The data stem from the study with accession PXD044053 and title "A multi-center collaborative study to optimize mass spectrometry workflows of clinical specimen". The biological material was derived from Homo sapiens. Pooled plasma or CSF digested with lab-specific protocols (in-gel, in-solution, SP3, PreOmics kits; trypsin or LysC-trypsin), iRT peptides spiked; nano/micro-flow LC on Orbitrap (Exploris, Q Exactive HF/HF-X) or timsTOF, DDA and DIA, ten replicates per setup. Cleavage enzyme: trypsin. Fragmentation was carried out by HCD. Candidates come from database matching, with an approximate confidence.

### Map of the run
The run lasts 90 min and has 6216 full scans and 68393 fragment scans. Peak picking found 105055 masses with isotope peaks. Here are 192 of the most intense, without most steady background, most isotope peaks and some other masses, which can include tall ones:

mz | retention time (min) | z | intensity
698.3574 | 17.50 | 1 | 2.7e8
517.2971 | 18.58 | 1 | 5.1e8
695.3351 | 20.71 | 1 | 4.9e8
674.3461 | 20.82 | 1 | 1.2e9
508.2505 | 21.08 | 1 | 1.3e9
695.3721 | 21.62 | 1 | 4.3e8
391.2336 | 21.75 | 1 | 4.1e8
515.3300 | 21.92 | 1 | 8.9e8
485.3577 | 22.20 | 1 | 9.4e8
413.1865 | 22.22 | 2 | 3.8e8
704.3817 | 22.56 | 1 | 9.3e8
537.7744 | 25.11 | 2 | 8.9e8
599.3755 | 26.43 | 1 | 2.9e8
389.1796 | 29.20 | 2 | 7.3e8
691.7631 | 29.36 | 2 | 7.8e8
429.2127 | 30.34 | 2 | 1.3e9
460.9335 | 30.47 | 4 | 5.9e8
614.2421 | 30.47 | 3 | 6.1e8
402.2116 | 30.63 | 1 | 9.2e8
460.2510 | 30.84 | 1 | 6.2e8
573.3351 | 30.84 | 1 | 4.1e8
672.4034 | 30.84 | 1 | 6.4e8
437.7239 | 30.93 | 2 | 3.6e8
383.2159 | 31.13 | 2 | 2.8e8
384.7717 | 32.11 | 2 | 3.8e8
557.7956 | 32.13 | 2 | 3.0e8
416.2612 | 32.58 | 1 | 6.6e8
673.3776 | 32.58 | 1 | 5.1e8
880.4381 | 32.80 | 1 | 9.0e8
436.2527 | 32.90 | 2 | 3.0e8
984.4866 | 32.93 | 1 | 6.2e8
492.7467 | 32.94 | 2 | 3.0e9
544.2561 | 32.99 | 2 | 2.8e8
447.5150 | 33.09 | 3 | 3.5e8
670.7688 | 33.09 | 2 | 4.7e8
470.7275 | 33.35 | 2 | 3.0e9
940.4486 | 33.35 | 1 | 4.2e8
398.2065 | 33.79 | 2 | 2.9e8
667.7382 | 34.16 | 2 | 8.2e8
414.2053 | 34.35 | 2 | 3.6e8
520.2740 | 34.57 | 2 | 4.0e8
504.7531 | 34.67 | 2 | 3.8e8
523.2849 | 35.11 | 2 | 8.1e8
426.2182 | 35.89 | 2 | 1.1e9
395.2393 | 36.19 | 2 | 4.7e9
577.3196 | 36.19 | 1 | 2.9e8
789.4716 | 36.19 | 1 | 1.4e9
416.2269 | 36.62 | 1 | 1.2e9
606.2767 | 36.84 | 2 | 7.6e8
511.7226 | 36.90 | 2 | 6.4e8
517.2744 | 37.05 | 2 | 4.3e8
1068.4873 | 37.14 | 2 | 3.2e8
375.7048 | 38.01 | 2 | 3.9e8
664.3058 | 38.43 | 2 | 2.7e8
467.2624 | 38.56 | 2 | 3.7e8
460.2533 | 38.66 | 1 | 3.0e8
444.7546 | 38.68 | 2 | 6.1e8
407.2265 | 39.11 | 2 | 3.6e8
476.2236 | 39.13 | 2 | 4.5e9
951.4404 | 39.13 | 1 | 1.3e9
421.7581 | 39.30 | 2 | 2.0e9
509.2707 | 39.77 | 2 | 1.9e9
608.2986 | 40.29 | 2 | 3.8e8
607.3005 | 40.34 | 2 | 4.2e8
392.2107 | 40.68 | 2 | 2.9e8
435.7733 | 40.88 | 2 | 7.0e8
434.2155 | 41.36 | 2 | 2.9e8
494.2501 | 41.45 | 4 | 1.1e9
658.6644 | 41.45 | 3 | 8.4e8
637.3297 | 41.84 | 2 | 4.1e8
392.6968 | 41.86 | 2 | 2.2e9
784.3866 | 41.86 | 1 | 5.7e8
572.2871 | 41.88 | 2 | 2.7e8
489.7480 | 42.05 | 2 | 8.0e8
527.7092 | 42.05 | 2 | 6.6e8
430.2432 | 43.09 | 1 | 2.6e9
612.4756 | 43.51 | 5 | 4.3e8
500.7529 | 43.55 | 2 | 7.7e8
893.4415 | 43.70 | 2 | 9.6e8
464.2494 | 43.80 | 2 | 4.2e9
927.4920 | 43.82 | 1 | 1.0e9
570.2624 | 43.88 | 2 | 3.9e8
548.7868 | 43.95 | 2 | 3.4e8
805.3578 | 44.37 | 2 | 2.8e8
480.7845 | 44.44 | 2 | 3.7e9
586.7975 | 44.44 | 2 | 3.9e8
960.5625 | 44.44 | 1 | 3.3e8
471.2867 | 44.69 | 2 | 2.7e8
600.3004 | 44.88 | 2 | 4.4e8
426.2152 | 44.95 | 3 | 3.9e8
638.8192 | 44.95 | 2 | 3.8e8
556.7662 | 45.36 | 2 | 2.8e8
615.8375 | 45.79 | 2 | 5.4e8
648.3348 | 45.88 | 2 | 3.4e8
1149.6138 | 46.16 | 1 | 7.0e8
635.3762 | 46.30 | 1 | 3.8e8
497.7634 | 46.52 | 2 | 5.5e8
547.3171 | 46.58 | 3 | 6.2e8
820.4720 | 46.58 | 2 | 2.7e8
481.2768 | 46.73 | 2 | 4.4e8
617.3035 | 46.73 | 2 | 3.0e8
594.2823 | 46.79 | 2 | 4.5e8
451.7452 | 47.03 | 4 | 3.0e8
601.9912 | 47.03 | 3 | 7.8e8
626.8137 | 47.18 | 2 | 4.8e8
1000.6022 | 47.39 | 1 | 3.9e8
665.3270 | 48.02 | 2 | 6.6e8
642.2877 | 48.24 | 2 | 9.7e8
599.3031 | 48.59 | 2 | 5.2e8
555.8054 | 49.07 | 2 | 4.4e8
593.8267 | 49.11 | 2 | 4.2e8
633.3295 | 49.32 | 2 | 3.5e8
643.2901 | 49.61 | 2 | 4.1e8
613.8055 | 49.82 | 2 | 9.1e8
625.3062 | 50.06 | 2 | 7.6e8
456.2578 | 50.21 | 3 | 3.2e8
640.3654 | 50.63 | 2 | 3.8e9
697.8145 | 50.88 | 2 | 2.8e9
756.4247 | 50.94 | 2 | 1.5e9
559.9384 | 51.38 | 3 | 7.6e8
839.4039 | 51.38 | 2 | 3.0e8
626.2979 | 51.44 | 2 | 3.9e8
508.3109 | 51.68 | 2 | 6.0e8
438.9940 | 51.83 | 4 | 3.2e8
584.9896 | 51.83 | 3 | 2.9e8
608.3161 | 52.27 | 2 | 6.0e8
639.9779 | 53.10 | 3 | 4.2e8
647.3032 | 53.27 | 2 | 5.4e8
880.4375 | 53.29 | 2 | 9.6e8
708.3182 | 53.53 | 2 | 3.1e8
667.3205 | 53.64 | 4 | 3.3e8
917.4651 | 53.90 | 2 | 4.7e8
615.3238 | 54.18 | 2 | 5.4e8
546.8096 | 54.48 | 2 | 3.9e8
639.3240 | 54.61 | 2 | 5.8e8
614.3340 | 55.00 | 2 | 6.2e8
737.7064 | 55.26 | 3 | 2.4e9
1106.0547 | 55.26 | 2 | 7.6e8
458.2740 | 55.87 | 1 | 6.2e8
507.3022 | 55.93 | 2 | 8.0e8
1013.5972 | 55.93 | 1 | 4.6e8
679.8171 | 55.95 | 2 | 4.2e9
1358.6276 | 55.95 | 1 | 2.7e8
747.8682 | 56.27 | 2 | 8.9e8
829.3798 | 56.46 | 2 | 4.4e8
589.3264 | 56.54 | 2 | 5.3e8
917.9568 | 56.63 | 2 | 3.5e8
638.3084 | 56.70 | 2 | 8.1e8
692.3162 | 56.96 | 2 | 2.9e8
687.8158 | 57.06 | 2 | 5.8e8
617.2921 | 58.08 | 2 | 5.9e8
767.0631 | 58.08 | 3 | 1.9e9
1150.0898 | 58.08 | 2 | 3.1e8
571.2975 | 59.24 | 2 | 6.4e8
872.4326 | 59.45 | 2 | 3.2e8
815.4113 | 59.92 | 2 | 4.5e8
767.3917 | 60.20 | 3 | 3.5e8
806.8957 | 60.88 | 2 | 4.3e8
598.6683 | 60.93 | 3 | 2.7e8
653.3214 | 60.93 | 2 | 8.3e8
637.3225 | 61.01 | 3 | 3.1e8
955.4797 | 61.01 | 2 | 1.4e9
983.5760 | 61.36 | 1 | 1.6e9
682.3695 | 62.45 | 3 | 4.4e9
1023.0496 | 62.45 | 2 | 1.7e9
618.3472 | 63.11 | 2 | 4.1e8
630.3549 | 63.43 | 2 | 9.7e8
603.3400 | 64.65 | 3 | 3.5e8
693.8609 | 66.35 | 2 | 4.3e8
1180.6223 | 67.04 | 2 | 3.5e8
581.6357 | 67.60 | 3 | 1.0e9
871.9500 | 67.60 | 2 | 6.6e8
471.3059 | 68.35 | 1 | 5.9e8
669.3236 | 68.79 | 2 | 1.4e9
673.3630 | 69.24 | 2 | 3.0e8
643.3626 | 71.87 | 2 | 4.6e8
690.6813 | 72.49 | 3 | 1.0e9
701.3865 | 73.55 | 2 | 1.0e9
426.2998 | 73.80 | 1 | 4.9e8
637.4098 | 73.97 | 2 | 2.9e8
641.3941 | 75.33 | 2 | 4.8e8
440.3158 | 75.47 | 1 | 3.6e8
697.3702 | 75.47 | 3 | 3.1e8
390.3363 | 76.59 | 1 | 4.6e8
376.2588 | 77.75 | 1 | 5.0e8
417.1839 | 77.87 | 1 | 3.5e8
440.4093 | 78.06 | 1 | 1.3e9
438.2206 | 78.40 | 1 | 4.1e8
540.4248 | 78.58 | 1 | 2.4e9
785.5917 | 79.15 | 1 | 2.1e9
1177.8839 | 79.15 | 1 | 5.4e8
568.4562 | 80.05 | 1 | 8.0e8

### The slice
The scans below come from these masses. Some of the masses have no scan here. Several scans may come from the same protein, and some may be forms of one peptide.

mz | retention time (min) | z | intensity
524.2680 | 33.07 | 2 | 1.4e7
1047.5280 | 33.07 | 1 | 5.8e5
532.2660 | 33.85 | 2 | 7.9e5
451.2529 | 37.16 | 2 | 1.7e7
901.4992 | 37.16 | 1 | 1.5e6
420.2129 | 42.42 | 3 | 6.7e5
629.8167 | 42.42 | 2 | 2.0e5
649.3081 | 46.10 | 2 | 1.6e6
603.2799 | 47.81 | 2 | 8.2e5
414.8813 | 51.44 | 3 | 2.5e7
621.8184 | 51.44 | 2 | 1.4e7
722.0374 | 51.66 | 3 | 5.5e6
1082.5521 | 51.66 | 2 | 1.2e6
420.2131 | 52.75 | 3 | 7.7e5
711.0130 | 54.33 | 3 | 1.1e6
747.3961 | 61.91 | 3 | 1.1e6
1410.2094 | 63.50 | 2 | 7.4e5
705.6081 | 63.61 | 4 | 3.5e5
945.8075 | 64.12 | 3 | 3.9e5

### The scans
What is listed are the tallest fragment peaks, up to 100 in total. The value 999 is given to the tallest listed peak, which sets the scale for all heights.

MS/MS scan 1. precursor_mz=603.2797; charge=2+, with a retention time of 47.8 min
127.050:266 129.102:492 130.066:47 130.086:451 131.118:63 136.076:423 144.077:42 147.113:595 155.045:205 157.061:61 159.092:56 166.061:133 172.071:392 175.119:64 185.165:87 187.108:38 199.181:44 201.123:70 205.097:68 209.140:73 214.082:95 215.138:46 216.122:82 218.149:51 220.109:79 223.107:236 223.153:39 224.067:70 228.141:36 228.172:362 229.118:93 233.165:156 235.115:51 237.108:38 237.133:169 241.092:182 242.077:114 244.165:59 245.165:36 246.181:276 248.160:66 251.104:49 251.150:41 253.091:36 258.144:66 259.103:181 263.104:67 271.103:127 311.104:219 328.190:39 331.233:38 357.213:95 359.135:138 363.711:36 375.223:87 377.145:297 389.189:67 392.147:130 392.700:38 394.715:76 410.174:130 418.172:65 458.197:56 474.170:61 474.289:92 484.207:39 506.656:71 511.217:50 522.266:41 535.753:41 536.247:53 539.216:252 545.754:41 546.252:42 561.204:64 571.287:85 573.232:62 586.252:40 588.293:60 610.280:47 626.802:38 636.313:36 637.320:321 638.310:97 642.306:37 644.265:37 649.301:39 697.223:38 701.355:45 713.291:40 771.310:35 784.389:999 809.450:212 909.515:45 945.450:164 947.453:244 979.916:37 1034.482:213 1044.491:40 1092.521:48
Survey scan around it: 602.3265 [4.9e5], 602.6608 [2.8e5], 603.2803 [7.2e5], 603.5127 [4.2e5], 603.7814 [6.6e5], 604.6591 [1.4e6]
First choice: GNSYFM(+31.99)VEVK
Match confidence: 90%
Peak annotations: y_1-H2O = 129.10; y_1-NH3 = 130.09; Imm-Y = 136.08; a_2 = 144.08; y_1 = 147.11; b_2-NH3 = 155.05; b_2 = 172.07; VE-CO internal = 201.12; SY-CO internal = 223.11; y_2-H2O = 228.17; VE internal = 229.12; b_3-H2O = 241.09; b_3-NH3 = 242.08; y_2 = 246.18; SY internal = 251.10; b_3 = 259.10; M(+31.99)V internal = 263.10; FM(+31.99) internal = 311.10; y_3-H2O = 357.21; y_3 = 375.22; M(+31.99)VE internal = 392.15; y_6++ = 392.70; FM(+31.99)V internal = 410.17; YFM(+31.99) internal = 474.17; y_4 = 474.29; FM(+31.99)VE internal = 539.22; SYFM(+31.99) internal = 561.20; YFM(+31.99)V internal = 573.23; y_5 = 637.32; y_6 = 784.39; y_7 = 947.45; y_8 = 1034.48

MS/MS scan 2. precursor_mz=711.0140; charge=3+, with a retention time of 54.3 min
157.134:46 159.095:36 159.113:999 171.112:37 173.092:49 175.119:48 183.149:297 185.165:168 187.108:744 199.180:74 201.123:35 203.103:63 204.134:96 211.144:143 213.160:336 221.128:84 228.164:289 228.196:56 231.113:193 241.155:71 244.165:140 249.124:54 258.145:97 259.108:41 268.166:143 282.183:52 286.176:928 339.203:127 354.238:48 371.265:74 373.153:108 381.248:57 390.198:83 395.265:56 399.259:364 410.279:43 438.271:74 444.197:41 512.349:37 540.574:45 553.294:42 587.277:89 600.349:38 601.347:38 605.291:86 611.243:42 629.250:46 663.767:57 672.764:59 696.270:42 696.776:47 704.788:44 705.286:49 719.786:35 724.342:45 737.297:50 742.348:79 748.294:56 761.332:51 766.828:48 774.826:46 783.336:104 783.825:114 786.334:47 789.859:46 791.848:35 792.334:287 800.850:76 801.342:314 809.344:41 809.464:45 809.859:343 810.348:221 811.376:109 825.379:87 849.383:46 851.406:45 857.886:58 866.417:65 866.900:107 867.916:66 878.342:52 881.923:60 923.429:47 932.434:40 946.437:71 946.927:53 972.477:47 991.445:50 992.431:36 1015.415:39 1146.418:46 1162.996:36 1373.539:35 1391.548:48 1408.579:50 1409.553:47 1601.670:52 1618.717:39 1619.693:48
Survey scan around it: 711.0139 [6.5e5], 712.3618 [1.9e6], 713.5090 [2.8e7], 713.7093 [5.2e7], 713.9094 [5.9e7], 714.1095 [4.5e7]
First choice: SVVLIPLGAVDDGEHSQNEK with an aluminium ion in place of three protons (+23.958 Da); the site is not settled
Match confidence: 40%
Peak annotations: a_2 = 159.11; LG internal = 171.11; IP-CO internal = 183.15; VL-CO internal = 185.17; b_2 = 187.11; IP internal = 211.14; VL internal = 213.16; y_2-H2O = 258.15; b_3-H2O = 268.17; b_3 = 286.18; PLGA internal = 339.20; a_4 = 371.27; b_4-H2O = 381.25; y_3 = 390.20; b_4 = 399.26; PLGAV internal = 438.27; b_5 = 512.35; y_5-H2O = 587.28; y_5 = 605.29; y_13-H2O++ = 696.27; y_13-NH3++ = 696.78; y_13++ = 705.29; y_6-H2O = 724.34; y_6 = 742.35; y_15-H2O++ = 801.34; y_15++ = 810.35; y_16-H2O++ = 857.89; y_16++ = 866.90; y_17++ = 923.43; y_13-H2O = 1391.55; y_13 = 1409.55; y_15-H2O = 1601.67; y_15 = 1619.69

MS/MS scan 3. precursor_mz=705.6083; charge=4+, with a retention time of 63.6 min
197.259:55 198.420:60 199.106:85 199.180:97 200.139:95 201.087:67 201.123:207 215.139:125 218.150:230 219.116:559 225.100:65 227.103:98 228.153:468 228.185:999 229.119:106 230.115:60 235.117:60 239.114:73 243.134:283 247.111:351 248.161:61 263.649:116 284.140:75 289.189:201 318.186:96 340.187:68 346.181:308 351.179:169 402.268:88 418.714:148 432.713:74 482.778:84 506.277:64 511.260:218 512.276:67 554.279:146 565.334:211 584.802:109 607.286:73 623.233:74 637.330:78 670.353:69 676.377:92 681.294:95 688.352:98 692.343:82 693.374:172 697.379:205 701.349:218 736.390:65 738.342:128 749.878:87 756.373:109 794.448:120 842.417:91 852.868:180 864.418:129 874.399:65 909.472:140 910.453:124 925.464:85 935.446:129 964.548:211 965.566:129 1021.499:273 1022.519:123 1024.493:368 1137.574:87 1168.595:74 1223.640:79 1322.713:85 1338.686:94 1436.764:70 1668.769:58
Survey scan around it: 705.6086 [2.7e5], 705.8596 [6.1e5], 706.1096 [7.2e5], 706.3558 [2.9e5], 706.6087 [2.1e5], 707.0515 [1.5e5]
First choice: M(+15.99)VVSM(+15.99)TLGLHPWIANIDDTQYLAAK
Match confidence: 90%
Peak annotations: y_2-H2O = 200.14; y_2-NH3 = 201.12; y_2 = 218.15; a_2 = 219.12; b_2 = 247.11; y_3 = 289.19; a_3 = 318.19; b_3 = 346.18; y_4 = 402.27; y_5 = 565.33; y_6-NH3 = 676.38; b_6 = 681.29; precursor-NH3++++ = 701.35; y_7 = 794.45; y_8 = 909.47; y_9 = 1024.49; y_10 = 1137.57

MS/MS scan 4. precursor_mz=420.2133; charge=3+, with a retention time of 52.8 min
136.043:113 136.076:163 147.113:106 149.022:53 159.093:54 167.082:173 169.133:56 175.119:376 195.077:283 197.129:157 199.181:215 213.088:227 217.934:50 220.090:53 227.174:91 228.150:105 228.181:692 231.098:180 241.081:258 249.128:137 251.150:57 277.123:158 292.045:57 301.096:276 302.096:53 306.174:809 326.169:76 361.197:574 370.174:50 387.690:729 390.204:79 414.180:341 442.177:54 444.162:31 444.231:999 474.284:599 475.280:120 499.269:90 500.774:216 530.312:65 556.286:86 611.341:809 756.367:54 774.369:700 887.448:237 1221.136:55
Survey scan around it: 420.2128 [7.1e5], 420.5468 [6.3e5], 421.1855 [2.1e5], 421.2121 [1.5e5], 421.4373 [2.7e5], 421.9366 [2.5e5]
First choice: EEILM(+31.99)HLWR
Match confidence: 90%
Peak annotations: Imm-W = 159.09; y_1 = 175.12; IL-CO internal = 199.18; IL internal = 227.17; a_2 = 231.10; b_2-H2O = 241.08; LM(+31.99)-CO internal = 249.13; HL internal = 251.15; LM(+31.99) internal = 277.12; M(+31.99)H internal = 301.10; y_4++ = 306.17; y_2 = 361.20; y_5++ = 387.69; ILM(+31.99) internal = 390.20; LM(+31.99)H internal = 414.18; y_6++ = 444.23; y_3 = 474.28; y_7++ = 500.77; y_8-H2O++ = 556.29; y_4 = 611.34; y_5 = 774.37; y_6 = 887.45

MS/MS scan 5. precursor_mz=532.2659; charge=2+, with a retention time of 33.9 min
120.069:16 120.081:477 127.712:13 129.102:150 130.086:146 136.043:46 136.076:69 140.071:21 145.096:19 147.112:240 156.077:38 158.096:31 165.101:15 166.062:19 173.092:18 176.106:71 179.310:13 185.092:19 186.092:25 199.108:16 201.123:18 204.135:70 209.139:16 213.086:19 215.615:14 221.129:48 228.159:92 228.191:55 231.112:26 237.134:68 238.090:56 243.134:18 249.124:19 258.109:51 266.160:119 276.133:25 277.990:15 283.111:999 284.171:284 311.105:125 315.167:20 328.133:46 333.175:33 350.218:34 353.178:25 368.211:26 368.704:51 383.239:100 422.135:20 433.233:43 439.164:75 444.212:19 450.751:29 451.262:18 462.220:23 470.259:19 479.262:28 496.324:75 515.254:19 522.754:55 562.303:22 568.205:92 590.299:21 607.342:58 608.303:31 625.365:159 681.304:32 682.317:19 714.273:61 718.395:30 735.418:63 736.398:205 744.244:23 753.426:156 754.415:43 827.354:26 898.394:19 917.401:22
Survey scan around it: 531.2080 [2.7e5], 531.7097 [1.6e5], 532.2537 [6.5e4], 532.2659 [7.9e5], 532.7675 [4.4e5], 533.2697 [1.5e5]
First choice: M(+31.99)FQEIVHK
Match confidence: 90%
Peak annotations: Imm-F = 120.08; y_1-H2O = 129.10; y_1-NH3 = 130.09; a_1 = 136.04; y_1 = 147.11; VH-CO internal = 209.14; VH internal = 237.13; EI internal = 243.13; QE internal = 258.11; y_2-H2O = 266.16; FQ internal = 276.13; a_2 = 283.11; y_2 = 284.17; b_2 = 311.11; IVH internal = 350.22; y_6-H2O++ = 368.21; y_6-NH3++ = 368.70; y_3 = 383.24; b_3-NH3 = 422.14; b_3 = 439.16; y_7++ = 450.75; QEIV internal = 470.26; EIVH internal = 479.26; y_4 = 496.32; b_4 = 568.21; y_5 = 625.37; y_6-H2O = 735.42; y_6-NH3 = 736.40; y_6 = 753.43

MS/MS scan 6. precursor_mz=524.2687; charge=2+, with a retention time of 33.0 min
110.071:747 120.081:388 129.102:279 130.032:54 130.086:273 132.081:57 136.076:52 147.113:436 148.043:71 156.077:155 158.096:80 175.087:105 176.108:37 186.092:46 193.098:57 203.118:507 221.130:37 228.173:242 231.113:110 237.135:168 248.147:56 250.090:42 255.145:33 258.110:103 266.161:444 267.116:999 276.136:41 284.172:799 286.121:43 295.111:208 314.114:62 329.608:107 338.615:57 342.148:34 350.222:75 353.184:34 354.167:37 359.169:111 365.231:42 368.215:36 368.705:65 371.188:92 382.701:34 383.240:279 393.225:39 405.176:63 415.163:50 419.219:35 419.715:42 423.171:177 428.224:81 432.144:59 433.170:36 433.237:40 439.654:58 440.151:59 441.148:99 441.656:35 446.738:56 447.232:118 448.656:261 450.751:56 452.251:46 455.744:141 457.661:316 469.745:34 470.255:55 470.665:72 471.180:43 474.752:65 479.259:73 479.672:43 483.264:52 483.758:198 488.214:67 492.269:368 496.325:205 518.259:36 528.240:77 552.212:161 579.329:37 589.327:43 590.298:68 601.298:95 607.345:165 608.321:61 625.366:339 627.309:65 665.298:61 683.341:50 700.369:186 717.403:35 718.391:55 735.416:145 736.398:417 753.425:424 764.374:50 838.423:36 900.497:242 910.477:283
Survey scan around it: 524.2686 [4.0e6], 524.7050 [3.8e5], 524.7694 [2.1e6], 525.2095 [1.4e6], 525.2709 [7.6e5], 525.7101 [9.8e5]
Compared with scan 5, the neutral mass is about 15.99 Da lighter. Shared peaks include that scan's y_1, y_2, y_3, y_4, y_5, y_6 and y_7++. Shifted by that mass: scan 5's b_2 to 295.11, b_3 to 423.17, b_4 to 552.21.
First choice: M(+15.99)FQEIVHK
Match confidence: 99%
Peak annotations: Imm-H = 110.07; Imm-F = 120.08; y_1-H2O = 129.10; y_1-NH3 = 130.09; y_1 = 147.11; b_2-CH4SO = 231.11; VH internal = 237.14; QE internal = 258.11; y_2-H2O = 266.16; a_2 = 267.12; FQ internal = 276.14; y_2 = 284.17; b_2 = 295.11; IVH internal = 350.22; b_3-CH4SO = 359.17; y_3-H2O = 365.23; y_6-H2O++ = 368.22; y_6-NH3++ = 368.71; y_3 = 383.24; FQE internal = 405.18; b_3 = 423.17; y_7++ = 450.75; EIVH internal = 479.26; b_4-CH4SO = 488.21; precursor-CH4SO++ = 492.27; y_4 = 496.33; FQEI internal = 518.26; b_4 = 552.21; b_5-CH4SO = 601.30; y_5 = 625.37; b_5 = 665.30; b_6-CH4SO = 700.37; y_6-H2O = 735.42; y_6-NH3 = 736.40; y_6 = 753.43; y_7 = 900.50

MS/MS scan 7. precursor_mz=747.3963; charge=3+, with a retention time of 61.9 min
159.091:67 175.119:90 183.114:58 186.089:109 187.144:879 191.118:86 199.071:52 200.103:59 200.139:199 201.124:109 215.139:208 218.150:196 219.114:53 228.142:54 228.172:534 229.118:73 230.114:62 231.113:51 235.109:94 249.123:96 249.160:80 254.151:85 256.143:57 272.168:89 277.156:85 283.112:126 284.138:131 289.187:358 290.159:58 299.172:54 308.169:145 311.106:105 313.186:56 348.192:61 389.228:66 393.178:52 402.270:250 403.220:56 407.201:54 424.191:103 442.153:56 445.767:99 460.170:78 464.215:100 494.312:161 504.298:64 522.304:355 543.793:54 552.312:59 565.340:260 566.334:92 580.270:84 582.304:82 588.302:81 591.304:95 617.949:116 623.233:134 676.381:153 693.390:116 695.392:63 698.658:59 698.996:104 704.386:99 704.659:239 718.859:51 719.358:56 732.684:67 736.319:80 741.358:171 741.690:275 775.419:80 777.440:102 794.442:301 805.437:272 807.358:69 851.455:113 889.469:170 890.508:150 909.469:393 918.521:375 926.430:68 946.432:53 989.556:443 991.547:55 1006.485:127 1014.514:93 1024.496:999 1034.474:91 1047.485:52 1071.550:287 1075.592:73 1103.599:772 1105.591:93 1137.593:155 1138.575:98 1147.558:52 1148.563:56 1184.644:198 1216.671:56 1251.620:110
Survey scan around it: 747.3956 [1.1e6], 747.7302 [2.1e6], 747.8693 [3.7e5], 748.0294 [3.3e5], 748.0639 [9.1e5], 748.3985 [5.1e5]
Compared with scan 3, the neutral mass is about 579.24 Da lighter. Shared peaks include scan 3's y_2, y_3, y_4, y_5, y_7, y_8 and y_9.
First choice: TLGLHPWIANIDDTQYLAAK
Match confidence: 99%
Peak annotations: Imm-W = 159.09; AN internal = 186.09; a_2 = 187.14; y_2-H2O = 200.14; y_2-NH3 = 201.12; b_2 = 215.14; y_2 = 218.15; ID internal = 229.12; TQ internal = 230.11; YL-CO internal = 249.16; b_3-H2O = 254.15; PW-CO internal = 256.14; YL internal = 277.16; PW internal = 284.14; y_3 = 289.19; IAN internal = 299.17; YLA internal = 348.19; TQY internal = 393.18; y_4 = 402.27; b_7++ = 403.22; DDTQ internal = 460.17; a_5 = 494.31; b_5-H2O = 504.30; b_5 = 522.30; b_10-NH3++ = 543.79; y_5 = 565.34; PWIAN internal = 582.30; y_6 = 693.39; PWIANI internal = 695.39; a_7 = 777.44; y_7 = 794.44; b_7 = 805.44; y_8 = 909.47; b_8 = 918.52; b_9 = 989.56; y_9-H2O = 1006.49; y_9 = 1024.50; b_10 = 1103.60; y_11 = 1251.62

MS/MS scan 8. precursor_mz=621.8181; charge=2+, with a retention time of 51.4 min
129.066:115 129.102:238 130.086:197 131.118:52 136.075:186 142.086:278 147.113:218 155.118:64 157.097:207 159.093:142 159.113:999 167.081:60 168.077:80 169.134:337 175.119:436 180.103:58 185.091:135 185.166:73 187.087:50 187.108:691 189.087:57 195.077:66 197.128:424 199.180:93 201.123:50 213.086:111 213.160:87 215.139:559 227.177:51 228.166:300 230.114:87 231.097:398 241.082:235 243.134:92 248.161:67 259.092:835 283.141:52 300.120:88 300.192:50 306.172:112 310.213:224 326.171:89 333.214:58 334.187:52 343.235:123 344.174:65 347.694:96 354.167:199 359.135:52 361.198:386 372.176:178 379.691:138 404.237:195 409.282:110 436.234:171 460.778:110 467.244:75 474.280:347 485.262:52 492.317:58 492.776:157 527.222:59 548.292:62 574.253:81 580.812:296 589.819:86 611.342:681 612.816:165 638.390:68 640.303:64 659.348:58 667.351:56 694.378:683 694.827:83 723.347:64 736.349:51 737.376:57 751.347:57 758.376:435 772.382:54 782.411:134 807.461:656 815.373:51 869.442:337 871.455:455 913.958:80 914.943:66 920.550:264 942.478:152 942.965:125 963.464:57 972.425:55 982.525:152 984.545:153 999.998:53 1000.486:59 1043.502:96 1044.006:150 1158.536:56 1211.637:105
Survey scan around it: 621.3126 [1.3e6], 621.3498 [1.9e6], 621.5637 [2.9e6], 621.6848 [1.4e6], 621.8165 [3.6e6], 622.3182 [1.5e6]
Relative to scan 4, the neutral mass is about 16.00 Da lighter. The peaks in common include scan 4's y_1, y_2, y_3, y_4 and y_4++. Shifted by that mass, divided by the ion's charge: that scan's y_5 to 758.38, y_5++ to 379.69, y_6 to 871.46, y_6++ to 436.23, y_7++ to 492.78.
First choice: EEILM(+15.99)HLWR
Match confidence: 99%
Peak annotations: Imm-W = 159.09; y_1 = 175.12; a_2 = 231.10; b_2-H2O = 241.08; b_2 = 259.09; y_4++ = 306.17; y_2-NH3 = 344.17; y_5-CH4SO++ = 347.69; b_3-H2O = 354.17; y_2 = 361.20; b_3 = 372.18; y_5++ = 379.69; y_6-CH4SO++ = 404.24; y_6++ = 436.23; y_7-CH4SO++ = 460.78; b_4-H2O = 467.24; y_3 = 474.28; b_4 = 485.26; y_7++ = 492.78; y_8-H2O++ = 548.29; precursor-CH4SO++ = 589.82; y_4 = 611.34; precursor-H2O++ = 612.82; y_5-CH4SO = 694.38; b_6-H2O = 751.35; y_5 = 758.38; y_6-CH4SO = 807.46; y_6 = 871.46; y_7-CH4SO = 920.55; y_7 = 984.55
Likely also present: EIPVLVTQISSTNHPVK, 3+, precursor 621.35. Ions: y_1 = 147.11; b_2 = 243.13; y_3 = 343.24; y_7 = 782.41; y_8 = 869.44; y_9 = 982.53; y_11 = 1211.64

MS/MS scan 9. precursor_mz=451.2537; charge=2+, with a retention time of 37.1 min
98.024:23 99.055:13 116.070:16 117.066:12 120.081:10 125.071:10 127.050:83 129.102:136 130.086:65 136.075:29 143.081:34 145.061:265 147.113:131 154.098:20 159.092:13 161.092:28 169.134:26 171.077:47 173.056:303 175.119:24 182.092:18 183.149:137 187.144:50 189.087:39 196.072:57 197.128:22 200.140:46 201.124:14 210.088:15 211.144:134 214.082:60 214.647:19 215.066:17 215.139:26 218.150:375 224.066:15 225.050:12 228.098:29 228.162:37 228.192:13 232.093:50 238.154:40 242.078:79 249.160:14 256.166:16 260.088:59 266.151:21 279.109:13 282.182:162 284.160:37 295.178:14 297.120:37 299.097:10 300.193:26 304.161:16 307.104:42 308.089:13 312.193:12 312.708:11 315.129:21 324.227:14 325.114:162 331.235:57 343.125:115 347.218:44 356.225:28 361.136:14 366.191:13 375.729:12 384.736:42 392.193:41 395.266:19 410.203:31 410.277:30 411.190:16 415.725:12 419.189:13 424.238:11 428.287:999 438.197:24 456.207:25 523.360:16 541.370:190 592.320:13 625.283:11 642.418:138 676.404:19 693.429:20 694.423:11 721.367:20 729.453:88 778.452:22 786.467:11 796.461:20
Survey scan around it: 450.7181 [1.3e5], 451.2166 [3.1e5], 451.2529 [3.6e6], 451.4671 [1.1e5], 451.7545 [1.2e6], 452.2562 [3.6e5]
First choice: DGSTIPIAK
Match confidence: 99%
Peak annotations: y_1-H2O = 129.10; y_1-NH3 = 130.09; a_2 = 145.06; y_1 = 147.11; ST-CO internal = 161.09; ST-H2O internal = 171.08; b_2 = 173.06; IP-CO internal = 183.15; TI-CO internal = 187.14; ST internal = 189.09; TI-H2O internal = 197.13; y_2-H2O = 200.14; y_2-NH3 = 201.12; IP internal = 211.14; y_4++ = 214.65; TI internal = 215.14; y_2 = 218.15; a_3 = 232.09; b_3-H2O = 242.08; b_3 = 260.09; PIA internal = 282.18; TIP internal = 312.19; y_6-H2O++ = 312.71; IPI internal = 324.23; y_3 = 331.24; b_4-H2O = 343.13; y_7-H2O++ = 356.23; b_4 = 361.14; y_8-H2O++ = 384.74; IPIA internal = 395.27; y_4-H2O = 410.28; y_4 = 428.29; b_5-H2O = 456.21; y_5 = 541.37; y_6 = 642.42; y_7 = 729.45; y_8 = 786.47

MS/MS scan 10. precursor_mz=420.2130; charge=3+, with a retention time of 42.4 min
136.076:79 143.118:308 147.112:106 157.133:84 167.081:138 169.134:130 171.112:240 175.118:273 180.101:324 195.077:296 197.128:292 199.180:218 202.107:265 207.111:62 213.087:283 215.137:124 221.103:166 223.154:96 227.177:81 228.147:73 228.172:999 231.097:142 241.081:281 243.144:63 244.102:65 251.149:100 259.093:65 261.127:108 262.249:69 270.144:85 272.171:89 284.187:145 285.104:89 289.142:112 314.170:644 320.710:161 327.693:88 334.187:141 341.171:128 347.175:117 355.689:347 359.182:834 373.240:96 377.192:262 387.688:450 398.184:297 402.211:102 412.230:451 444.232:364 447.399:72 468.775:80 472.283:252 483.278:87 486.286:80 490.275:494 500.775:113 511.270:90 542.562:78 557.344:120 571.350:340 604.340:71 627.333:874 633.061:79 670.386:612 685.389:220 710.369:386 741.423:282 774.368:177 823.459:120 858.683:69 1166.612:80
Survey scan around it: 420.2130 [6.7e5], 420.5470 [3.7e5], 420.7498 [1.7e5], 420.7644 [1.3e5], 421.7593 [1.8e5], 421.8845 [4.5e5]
Compared with scan 8, the neutral mass is about 16.00 Da heavier. Shared peaks include scan 8's b_2 and y_1. Moved by the same mass, divided by the ion's charge: scan 8's y_2 to 377.19, y_3 to 490.28, y_4 to 627.33, y_4++ to 314.17, y_5 to 774.37.
First choice: EEILM(+15.99)HLW(+15.99)R
Match confidence: 90%
Peak annotations: y_1 = 175.12; a_2 = 231.10; b_2-H2O = 241.08; b_2 = 259.09; y_4++ = 314.17; y_5-CH4SO++ = 355.69; y_2-H2O = 359.18; y_2 = 377.19; y_5++ = 387.69; LM(+15.99)H internal = 398.18; y_6-CH4SO++ = 412.23; y_6++ = 444.23; y_7-CH4SO++ = 468.78; y_3 = 490.28; y_7++ = 500.78; ILM(+15.99)H internal = 511.27; y_4 = 627.33; y_5-CH4SO = 710.37; y_5 = 774.37; y_6-CH4SO = 823.46

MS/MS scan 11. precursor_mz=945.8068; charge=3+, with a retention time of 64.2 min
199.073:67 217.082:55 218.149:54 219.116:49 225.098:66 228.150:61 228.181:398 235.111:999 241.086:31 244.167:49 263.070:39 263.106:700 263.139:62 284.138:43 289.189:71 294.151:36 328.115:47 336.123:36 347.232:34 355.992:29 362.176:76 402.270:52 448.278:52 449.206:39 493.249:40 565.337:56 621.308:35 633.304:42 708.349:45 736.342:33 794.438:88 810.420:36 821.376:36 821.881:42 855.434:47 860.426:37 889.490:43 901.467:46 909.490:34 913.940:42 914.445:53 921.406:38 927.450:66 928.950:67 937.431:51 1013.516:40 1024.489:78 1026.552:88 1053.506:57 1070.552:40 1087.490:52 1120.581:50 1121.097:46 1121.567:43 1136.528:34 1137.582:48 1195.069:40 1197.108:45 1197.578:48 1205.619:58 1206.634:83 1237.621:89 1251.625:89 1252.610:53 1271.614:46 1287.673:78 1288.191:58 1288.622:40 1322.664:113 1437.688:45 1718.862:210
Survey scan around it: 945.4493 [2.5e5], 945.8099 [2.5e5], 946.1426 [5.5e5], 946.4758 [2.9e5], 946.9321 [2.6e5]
Relative to scan 3, this peptide measures about 15.99 Da heavier. Shared peaks include that scan's y_2, y_3, y_4, y_5, y_7, y_9 and y_10. Moved by the same mass: scan 3's b_2 to 263.11, b_3 to 362.18.
First choice: M(+31.99)VVSM(+15.99)TLGLHPWIANIDDTQYLAAK
Match confidence: 90%
Peak annotations: DT-H2O internal = 199.07; DT internal = 217.08; y_2 = 218.15; a_2 = 235.11; b_2 = 263.11; PW internal = 284.14; y_3 = 289.19; SM(+15.99)T internal = 336.12; b_3 = 362.18; y_4 = 402.27; b_4 = 449.21; y_5 = 565.34; y_7 = 794.44; y_18++ = 1013.52; y_9 = 1024.49; y_20++ = 1120.58; y_10 = 1137.58; y_22-CH4SO++ = 1205.62; y_22++ = 1237.62; y_11 = 1251.63; y_12 = 1322.66; y_15 = 1718.86

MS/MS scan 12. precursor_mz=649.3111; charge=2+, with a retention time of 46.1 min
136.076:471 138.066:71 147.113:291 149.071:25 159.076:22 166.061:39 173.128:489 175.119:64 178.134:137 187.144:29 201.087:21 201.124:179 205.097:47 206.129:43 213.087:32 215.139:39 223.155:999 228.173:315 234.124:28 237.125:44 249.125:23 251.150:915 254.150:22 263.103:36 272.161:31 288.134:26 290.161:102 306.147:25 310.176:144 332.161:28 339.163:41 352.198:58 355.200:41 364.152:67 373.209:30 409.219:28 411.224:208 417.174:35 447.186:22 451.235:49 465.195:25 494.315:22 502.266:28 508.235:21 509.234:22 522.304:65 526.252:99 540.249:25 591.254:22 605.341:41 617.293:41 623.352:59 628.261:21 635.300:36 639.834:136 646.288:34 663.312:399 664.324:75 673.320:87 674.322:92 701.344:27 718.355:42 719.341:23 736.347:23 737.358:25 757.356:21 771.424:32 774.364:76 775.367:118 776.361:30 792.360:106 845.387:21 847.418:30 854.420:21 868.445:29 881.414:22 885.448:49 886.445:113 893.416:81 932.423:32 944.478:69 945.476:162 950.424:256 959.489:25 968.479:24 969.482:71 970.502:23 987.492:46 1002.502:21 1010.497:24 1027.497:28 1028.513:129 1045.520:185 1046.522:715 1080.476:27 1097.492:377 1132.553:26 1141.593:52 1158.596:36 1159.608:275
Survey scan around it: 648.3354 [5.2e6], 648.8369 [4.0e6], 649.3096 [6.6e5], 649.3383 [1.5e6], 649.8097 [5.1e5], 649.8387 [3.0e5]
First choice: TVFGTEPDM(+31.99)IR
Match confidence: 90%
Peak annotations: a_2 = 173.13; y_1 = 175.12; b_2 = 201.12; FGT-H2O internal = 288.13; FGT internal = 306.15; y_5++ = 332.16; y_3 = 451.24; y_9-H2O++ = 540.25; b_6-H2O = 617.29; b_6 = 635.30; y_5-NH3 = 646.29; y_5 = 663.31; y_6 = 792.36; y_7 = 893.42; y_8-H2O = 932.42; y_8 = 950.42; y_9-NH3 = 1080.48; y_9 = 1097.49

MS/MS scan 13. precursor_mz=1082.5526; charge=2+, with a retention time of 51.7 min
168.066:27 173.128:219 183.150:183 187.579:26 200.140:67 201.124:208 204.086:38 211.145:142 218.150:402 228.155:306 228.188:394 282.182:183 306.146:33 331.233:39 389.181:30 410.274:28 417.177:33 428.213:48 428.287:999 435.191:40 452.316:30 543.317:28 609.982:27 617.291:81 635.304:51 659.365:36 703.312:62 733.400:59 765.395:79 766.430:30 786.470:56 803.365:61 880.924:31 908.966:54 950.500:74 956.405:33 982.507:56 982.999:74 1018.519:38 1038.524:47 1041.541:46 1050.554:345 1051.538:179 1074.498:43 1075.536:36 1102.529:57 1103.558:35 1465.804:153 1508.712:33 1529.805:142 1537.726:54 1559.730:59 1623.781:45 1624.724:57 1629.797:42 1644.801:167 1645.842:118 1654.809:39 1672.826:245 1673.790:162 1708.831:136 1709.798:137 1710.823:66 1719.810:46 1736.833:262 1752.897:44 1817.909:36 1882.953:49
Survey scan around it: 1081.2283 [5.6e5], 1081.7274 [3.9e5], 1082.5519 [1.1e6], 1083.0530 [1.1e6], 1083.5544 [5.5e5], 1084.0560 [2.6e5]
Against scan 9, this peptide measures about 1262.60 Da heavier. The peaks in common include scan 9's y_2, y_3, y_4 and y_8.
First choice: TVFGTEPDM(+15.99)IRDGSTIPIAK
Match confidence: 90%
Peak annotations: a_2 = 173.13; y_2-H2O = 200.14; b_2 = 201.12; y_2 = 218.15; PIA internal = 282.18; FGT internal = 306.15; y_3 = 331.23; y_4-H2O = 410.27; y_4 = 428.29; FGTE internal = 435.19; b_6-H2O = 617.29; b_6 = 635.30; y_12++ = 659.37; y_14++ = 765.40; y_8 = 786.47; b_15-H2O++ = 803.37; y_17++ = 908.97; y_18-CH4SO++ = 950.50; y_18++ = 982.51; precursor-CH4SO++ = 1050.55; y_14-CH4SO = 1465.80; y_14 = 1529.81; b_15-CH4SO = 1559.73; b_16-CH4SO = 1672.83; a_16 = 1708.83; b_16-NH3 = 1719.81; b_16 = 1736.83; b_18-CH4SO = 1882.95

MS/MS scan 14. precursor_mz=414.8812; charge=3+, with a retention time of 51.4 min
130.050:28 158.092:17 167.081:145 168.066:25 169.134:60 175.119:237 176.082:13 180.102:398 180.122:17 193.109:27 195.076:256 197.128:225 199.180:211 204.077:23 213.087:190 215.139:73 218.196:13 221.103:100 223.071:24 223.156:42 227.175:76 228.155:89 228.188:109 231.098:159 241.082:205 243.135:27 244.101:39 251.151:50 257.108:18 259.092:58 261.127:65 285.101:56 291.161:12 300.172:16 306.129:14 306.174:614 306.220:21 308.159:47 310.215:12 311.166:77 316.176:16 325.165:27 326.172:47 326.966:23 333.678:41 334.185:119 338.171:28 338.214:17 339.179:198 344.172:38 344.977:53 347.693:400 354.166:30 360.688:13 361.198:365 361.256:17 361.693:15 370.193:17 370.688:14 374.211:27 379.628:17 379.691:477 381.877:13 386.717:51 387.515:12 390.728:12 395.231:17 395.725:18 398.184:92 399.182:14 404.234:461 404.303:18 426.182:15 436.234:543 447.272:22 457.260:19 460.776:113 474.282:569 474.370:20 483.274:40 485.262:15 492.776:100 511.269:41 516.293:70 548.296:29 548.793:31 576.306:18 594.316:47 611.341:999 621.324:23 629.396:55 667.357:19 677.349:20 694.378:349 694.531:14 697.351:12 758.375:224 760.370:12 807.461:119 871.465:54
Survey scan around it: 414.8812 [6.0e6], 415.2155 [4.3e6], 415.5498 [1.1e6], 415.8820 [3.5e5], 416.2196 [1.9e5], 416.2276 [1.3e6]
The same neutral mass as scan 8, at another charge and at about the same time. Recurring here: that scan's y_3, y_4, y_4++, y_5, y_5++, y_6, y_6++ and y_7++.
First choice: EEILM(+15.99)HLWR
Match confidence: 99%
Peak annotations: y_1-NH3 = 158.09; y_1 = 175.12; IL-CO internal = 199.18; EI-CO internal = 215.14; HL-CO internal = 223.16; IL internal = 227.18; a_2 = 231.10; b_2-H2O = 241.08; EI internal = 243.14; HL internal = 251.15; M(+15.99)H-CO internal = 257.11; b_2 = 259.09; LM(+15.99) internal = 261.13; M(+15.99)H internal = 285.10; y_6+++ = 291.16; LW internal = 300.17; y_4++ = 306.17; y_2-NH3 = 344.17; y_5-CH4SO++ = 347.69; b_3-H2O = 354.17; y_2 = 361.20; ILM(+15.99) internal = 374.21; y_5++ = 379.69; LM(+15.99)H internal = 398.18; y_6-CH4SO++ = 404.23; y_6++ = 436.23; y_3-NH3 = 457.26; y_7-CH4SO++ = 460.78; y_3 = 474.28; b_4 = 485.26; y_7++ = 492.78; ILM(+15.99)H internal = 511.27; y_8-H2O++ = 548.30; y_8-H2O++ isotope = 548.79; y_4-NH3 = 594.32; y_4 = 611.34; y_5-CH4SO = 694.38; y_5 = 758.38; y_6-CH4SO = 807.46; y_6 = 871.47

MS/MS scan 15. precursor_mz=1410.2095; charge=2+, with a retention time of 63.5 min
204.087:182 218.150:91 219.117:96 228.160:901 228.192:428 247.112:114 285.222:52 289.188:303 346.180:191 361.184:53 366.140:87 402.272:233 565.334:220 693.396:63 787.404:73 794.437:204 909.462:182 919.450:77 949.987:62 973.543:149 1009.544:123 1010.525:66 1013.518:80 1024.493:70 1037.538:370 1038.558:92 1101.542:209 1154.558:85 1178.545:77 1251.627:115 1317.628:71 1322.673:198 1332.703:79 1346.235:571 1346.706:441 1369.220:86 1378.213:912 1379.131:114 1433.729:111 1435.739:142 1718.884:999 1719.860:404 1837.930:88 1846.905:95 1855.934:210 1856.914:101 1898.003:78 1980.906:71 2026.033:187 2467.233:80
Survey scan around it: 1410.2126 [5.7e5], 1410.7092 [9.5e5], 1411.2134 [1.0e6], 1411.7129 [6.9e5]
Same neutral mass as scan 3, in a different charge state and at about the same time. The peaks in common include that scan's b_3, y_2, y_3, y_4, y_5, y_7, y_8 and y_9.
First choice: M(+15.99)VVSM(+15.99)TLGLHPWIANIDDTQYLAAK
Match confidence: 99%
Peak annotations: y_2 = 218.15; a_2 = 219.12; b_2 = 247.11; y_3 = 289.19; b_3 = 346.18; y_4 = 402.27; y_5 = 565.33; y_6 = 693.40; b_8-CH4SO = 787.40; y_7 = 794.44; y_8 = 909.46; y_16-H2O++ = 919.45; y_18++ = 1013.52; y_9 = 1024.49; b_10-CH4SO = 1037.54; b_10 = 1101.54; y_11 = 1251.63; y_12 = 1322.67; precursor-CH4SO++ = 1378.21; y_13 = 1435.74; y_15 = 1718.88; y_16-H2O = 1837.93; y_16 = 1855.93; y_18 = 2026.03; b_22-CH4SO = 2467.23

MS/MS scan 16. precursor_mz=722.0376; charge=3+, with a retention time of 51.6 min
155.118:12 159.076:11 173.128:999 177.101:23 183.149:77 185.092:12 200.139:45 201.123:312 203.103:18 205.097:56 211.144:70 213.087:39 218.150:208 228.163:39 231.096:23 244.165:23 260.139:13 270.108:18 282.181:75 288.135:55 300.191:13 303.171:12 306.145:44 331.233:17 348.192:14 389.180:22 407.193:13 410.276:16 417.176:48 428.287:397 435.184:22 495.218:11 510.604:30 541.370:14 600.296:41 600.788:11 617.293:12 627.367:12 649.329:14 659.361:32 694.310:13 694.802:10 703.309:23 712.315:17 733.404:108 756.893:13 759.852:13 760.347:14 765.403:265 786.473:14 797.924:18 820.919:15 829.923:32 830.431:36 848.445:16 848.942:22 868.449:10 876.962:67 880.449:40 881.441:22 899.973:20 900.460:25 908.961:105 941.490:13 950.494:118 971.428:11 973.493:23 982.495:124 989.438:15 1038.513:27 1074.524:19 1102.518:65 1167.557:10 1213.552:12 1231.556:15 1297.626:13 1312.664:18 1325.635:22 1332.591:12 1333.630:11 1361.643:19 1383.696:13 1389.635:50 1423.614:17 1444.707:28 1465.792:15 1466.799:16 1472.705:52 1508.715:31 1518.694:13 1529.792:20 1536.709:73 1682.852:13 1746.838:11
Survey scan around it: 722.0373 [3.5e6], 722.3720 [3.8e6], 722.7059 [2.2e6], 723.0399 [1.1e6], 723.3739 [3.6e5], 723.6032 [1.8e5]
The same neutral mass as scan 13, in a different charge state and at about the same time. The peaks in common include that scan's y_3, y_4, y_8, y_12++, y_14, y_14++, y_17++ and y_18++.
First choice: TVFGTEPDM(+15.99)IRDGSTIPIAK
Match confidence: 99%
Peak annotations: GT internal = 159.08; a_2 = 173.13; FG-CO internal = 177.10; IP-CO internal = 183.15; PD-CO internal = 185.09; y_2-H2O = 200.14; b_2 = 201.12; TE-CO internal = 203.10; FG internal = 205.10; IP internal = 211.14; PD internal = 213.09; y_2 = 218.15; TE internal = 231.10; PIA internal = 282.18; FGT-H2O internal = 288.14; FGT internal = 306.15; y_3 = 331.23; b_3 = 348.19; y_4-H2O = 410.28; y_4 = 428.29; FGTE internal = 435.18; y_5 = 541.37; b_6-H2O = 617.29; y_12-CH4SO++ = 627.37; y_12++ = 659.36; y_14-CH4SO++ = 733.40; y_14-NH3++ = 756.89; y_14++ = 765.40; y_8 = 786.47; y_15-CH4SO++ = 797.92; y_15-H2O++ = 820.92; y_15++ = 829.92; y_15++ isotope = 830.43; y_16-CH4SO++ = 848.45; y_16-CH4SO++ isotope = 848.94; y_17-CH4SO++ = 876.96; y_16++ = 880.45; y_17++ = 908.96; y_18-CH4SO++ = 950.49; y_18-H2O++ = 973.49; y_18++ = 982.50; y_14-CH4SO = 1465.79; y_14-CH4SO isotope = 1466.80; y_14 = 1529.79

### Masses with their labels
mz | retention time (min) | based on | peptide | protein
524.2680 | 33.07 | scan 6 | M(+15.99)FQEIVHK | CNDP1
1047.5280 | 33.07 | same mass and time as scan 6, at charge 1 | M(+15.99)FQEIVHK | CNDP1
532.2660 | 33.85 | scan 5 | M(+31.99)FQEIVHK | CNDP1
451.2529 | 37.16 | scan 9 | DGSTIPIAK | CNDP1
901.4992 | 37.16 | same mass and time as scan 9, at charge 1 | DGSTIPIAK | CNDP1
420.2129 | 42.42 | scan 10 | EEILM(+15.99)HLW(+15.99)R | CNDP1
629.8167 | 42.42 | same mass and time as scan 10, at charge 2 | EEILM(+15.99)HLW(+15.99)R | CNDP1
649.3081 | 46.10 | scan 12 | TVFGTEPDM(+31.99)IR | CNDP1
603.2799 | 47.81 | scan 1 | GNSYFM(+31.99)VEVK | CNDP1
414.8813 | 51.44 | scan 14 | EEILM(+15.99)HLWR | CNDP1
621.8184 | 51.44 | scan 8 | EEILM(+15.99)HLWR | CNDP1
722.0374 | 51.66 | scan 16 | TVFGTEPDM(+15.99)IRDGSTIPIAK | CNDP1
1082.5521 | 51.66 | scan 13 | TVFGTEPDM(+15.99)IRDGSTIPIAK | CNDP1
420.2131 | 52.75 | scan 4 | EEILM(+31.99)HLWR | CNDP1
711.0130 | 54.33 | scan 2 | SVVLIPLGAVDDGEHSQNEK and an aluminium ion in place of three protons (+23.958 Da), position not fixed by the fragments (only a guess) | CNDP1, if the peptide is right
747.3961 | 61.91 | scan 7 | TLGLHPWIANIDDTQYLAAK | CNDP1
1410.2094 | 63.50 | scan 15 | M(+15.99)VVSM(+15.99)TLGLHPWIANIDDTQYLAAK | CNDP1
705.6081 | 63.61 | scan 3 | M(+15.99)VVSM(+15.99)TLGLHPWIANIDDTQYLAAK | CNDP1
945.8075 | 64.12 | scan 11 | M(+31.99)VVSM(+15.99)TLGLHPWIANIDDTQYLAAK | CNDP1

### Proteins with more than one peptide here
- Scans 1, 3, 4, 5, 6, 7, 8, 9, 10, 11, 12, 13, 14, 15 and 16: 8 peptides of Beta-Ala-His dipeptidase (CNDP1, Q96KN2). These scans cover residues 245-254, 335-343, 407-431 and 436-463 of its 507 residues. Scan 2 may belong here too.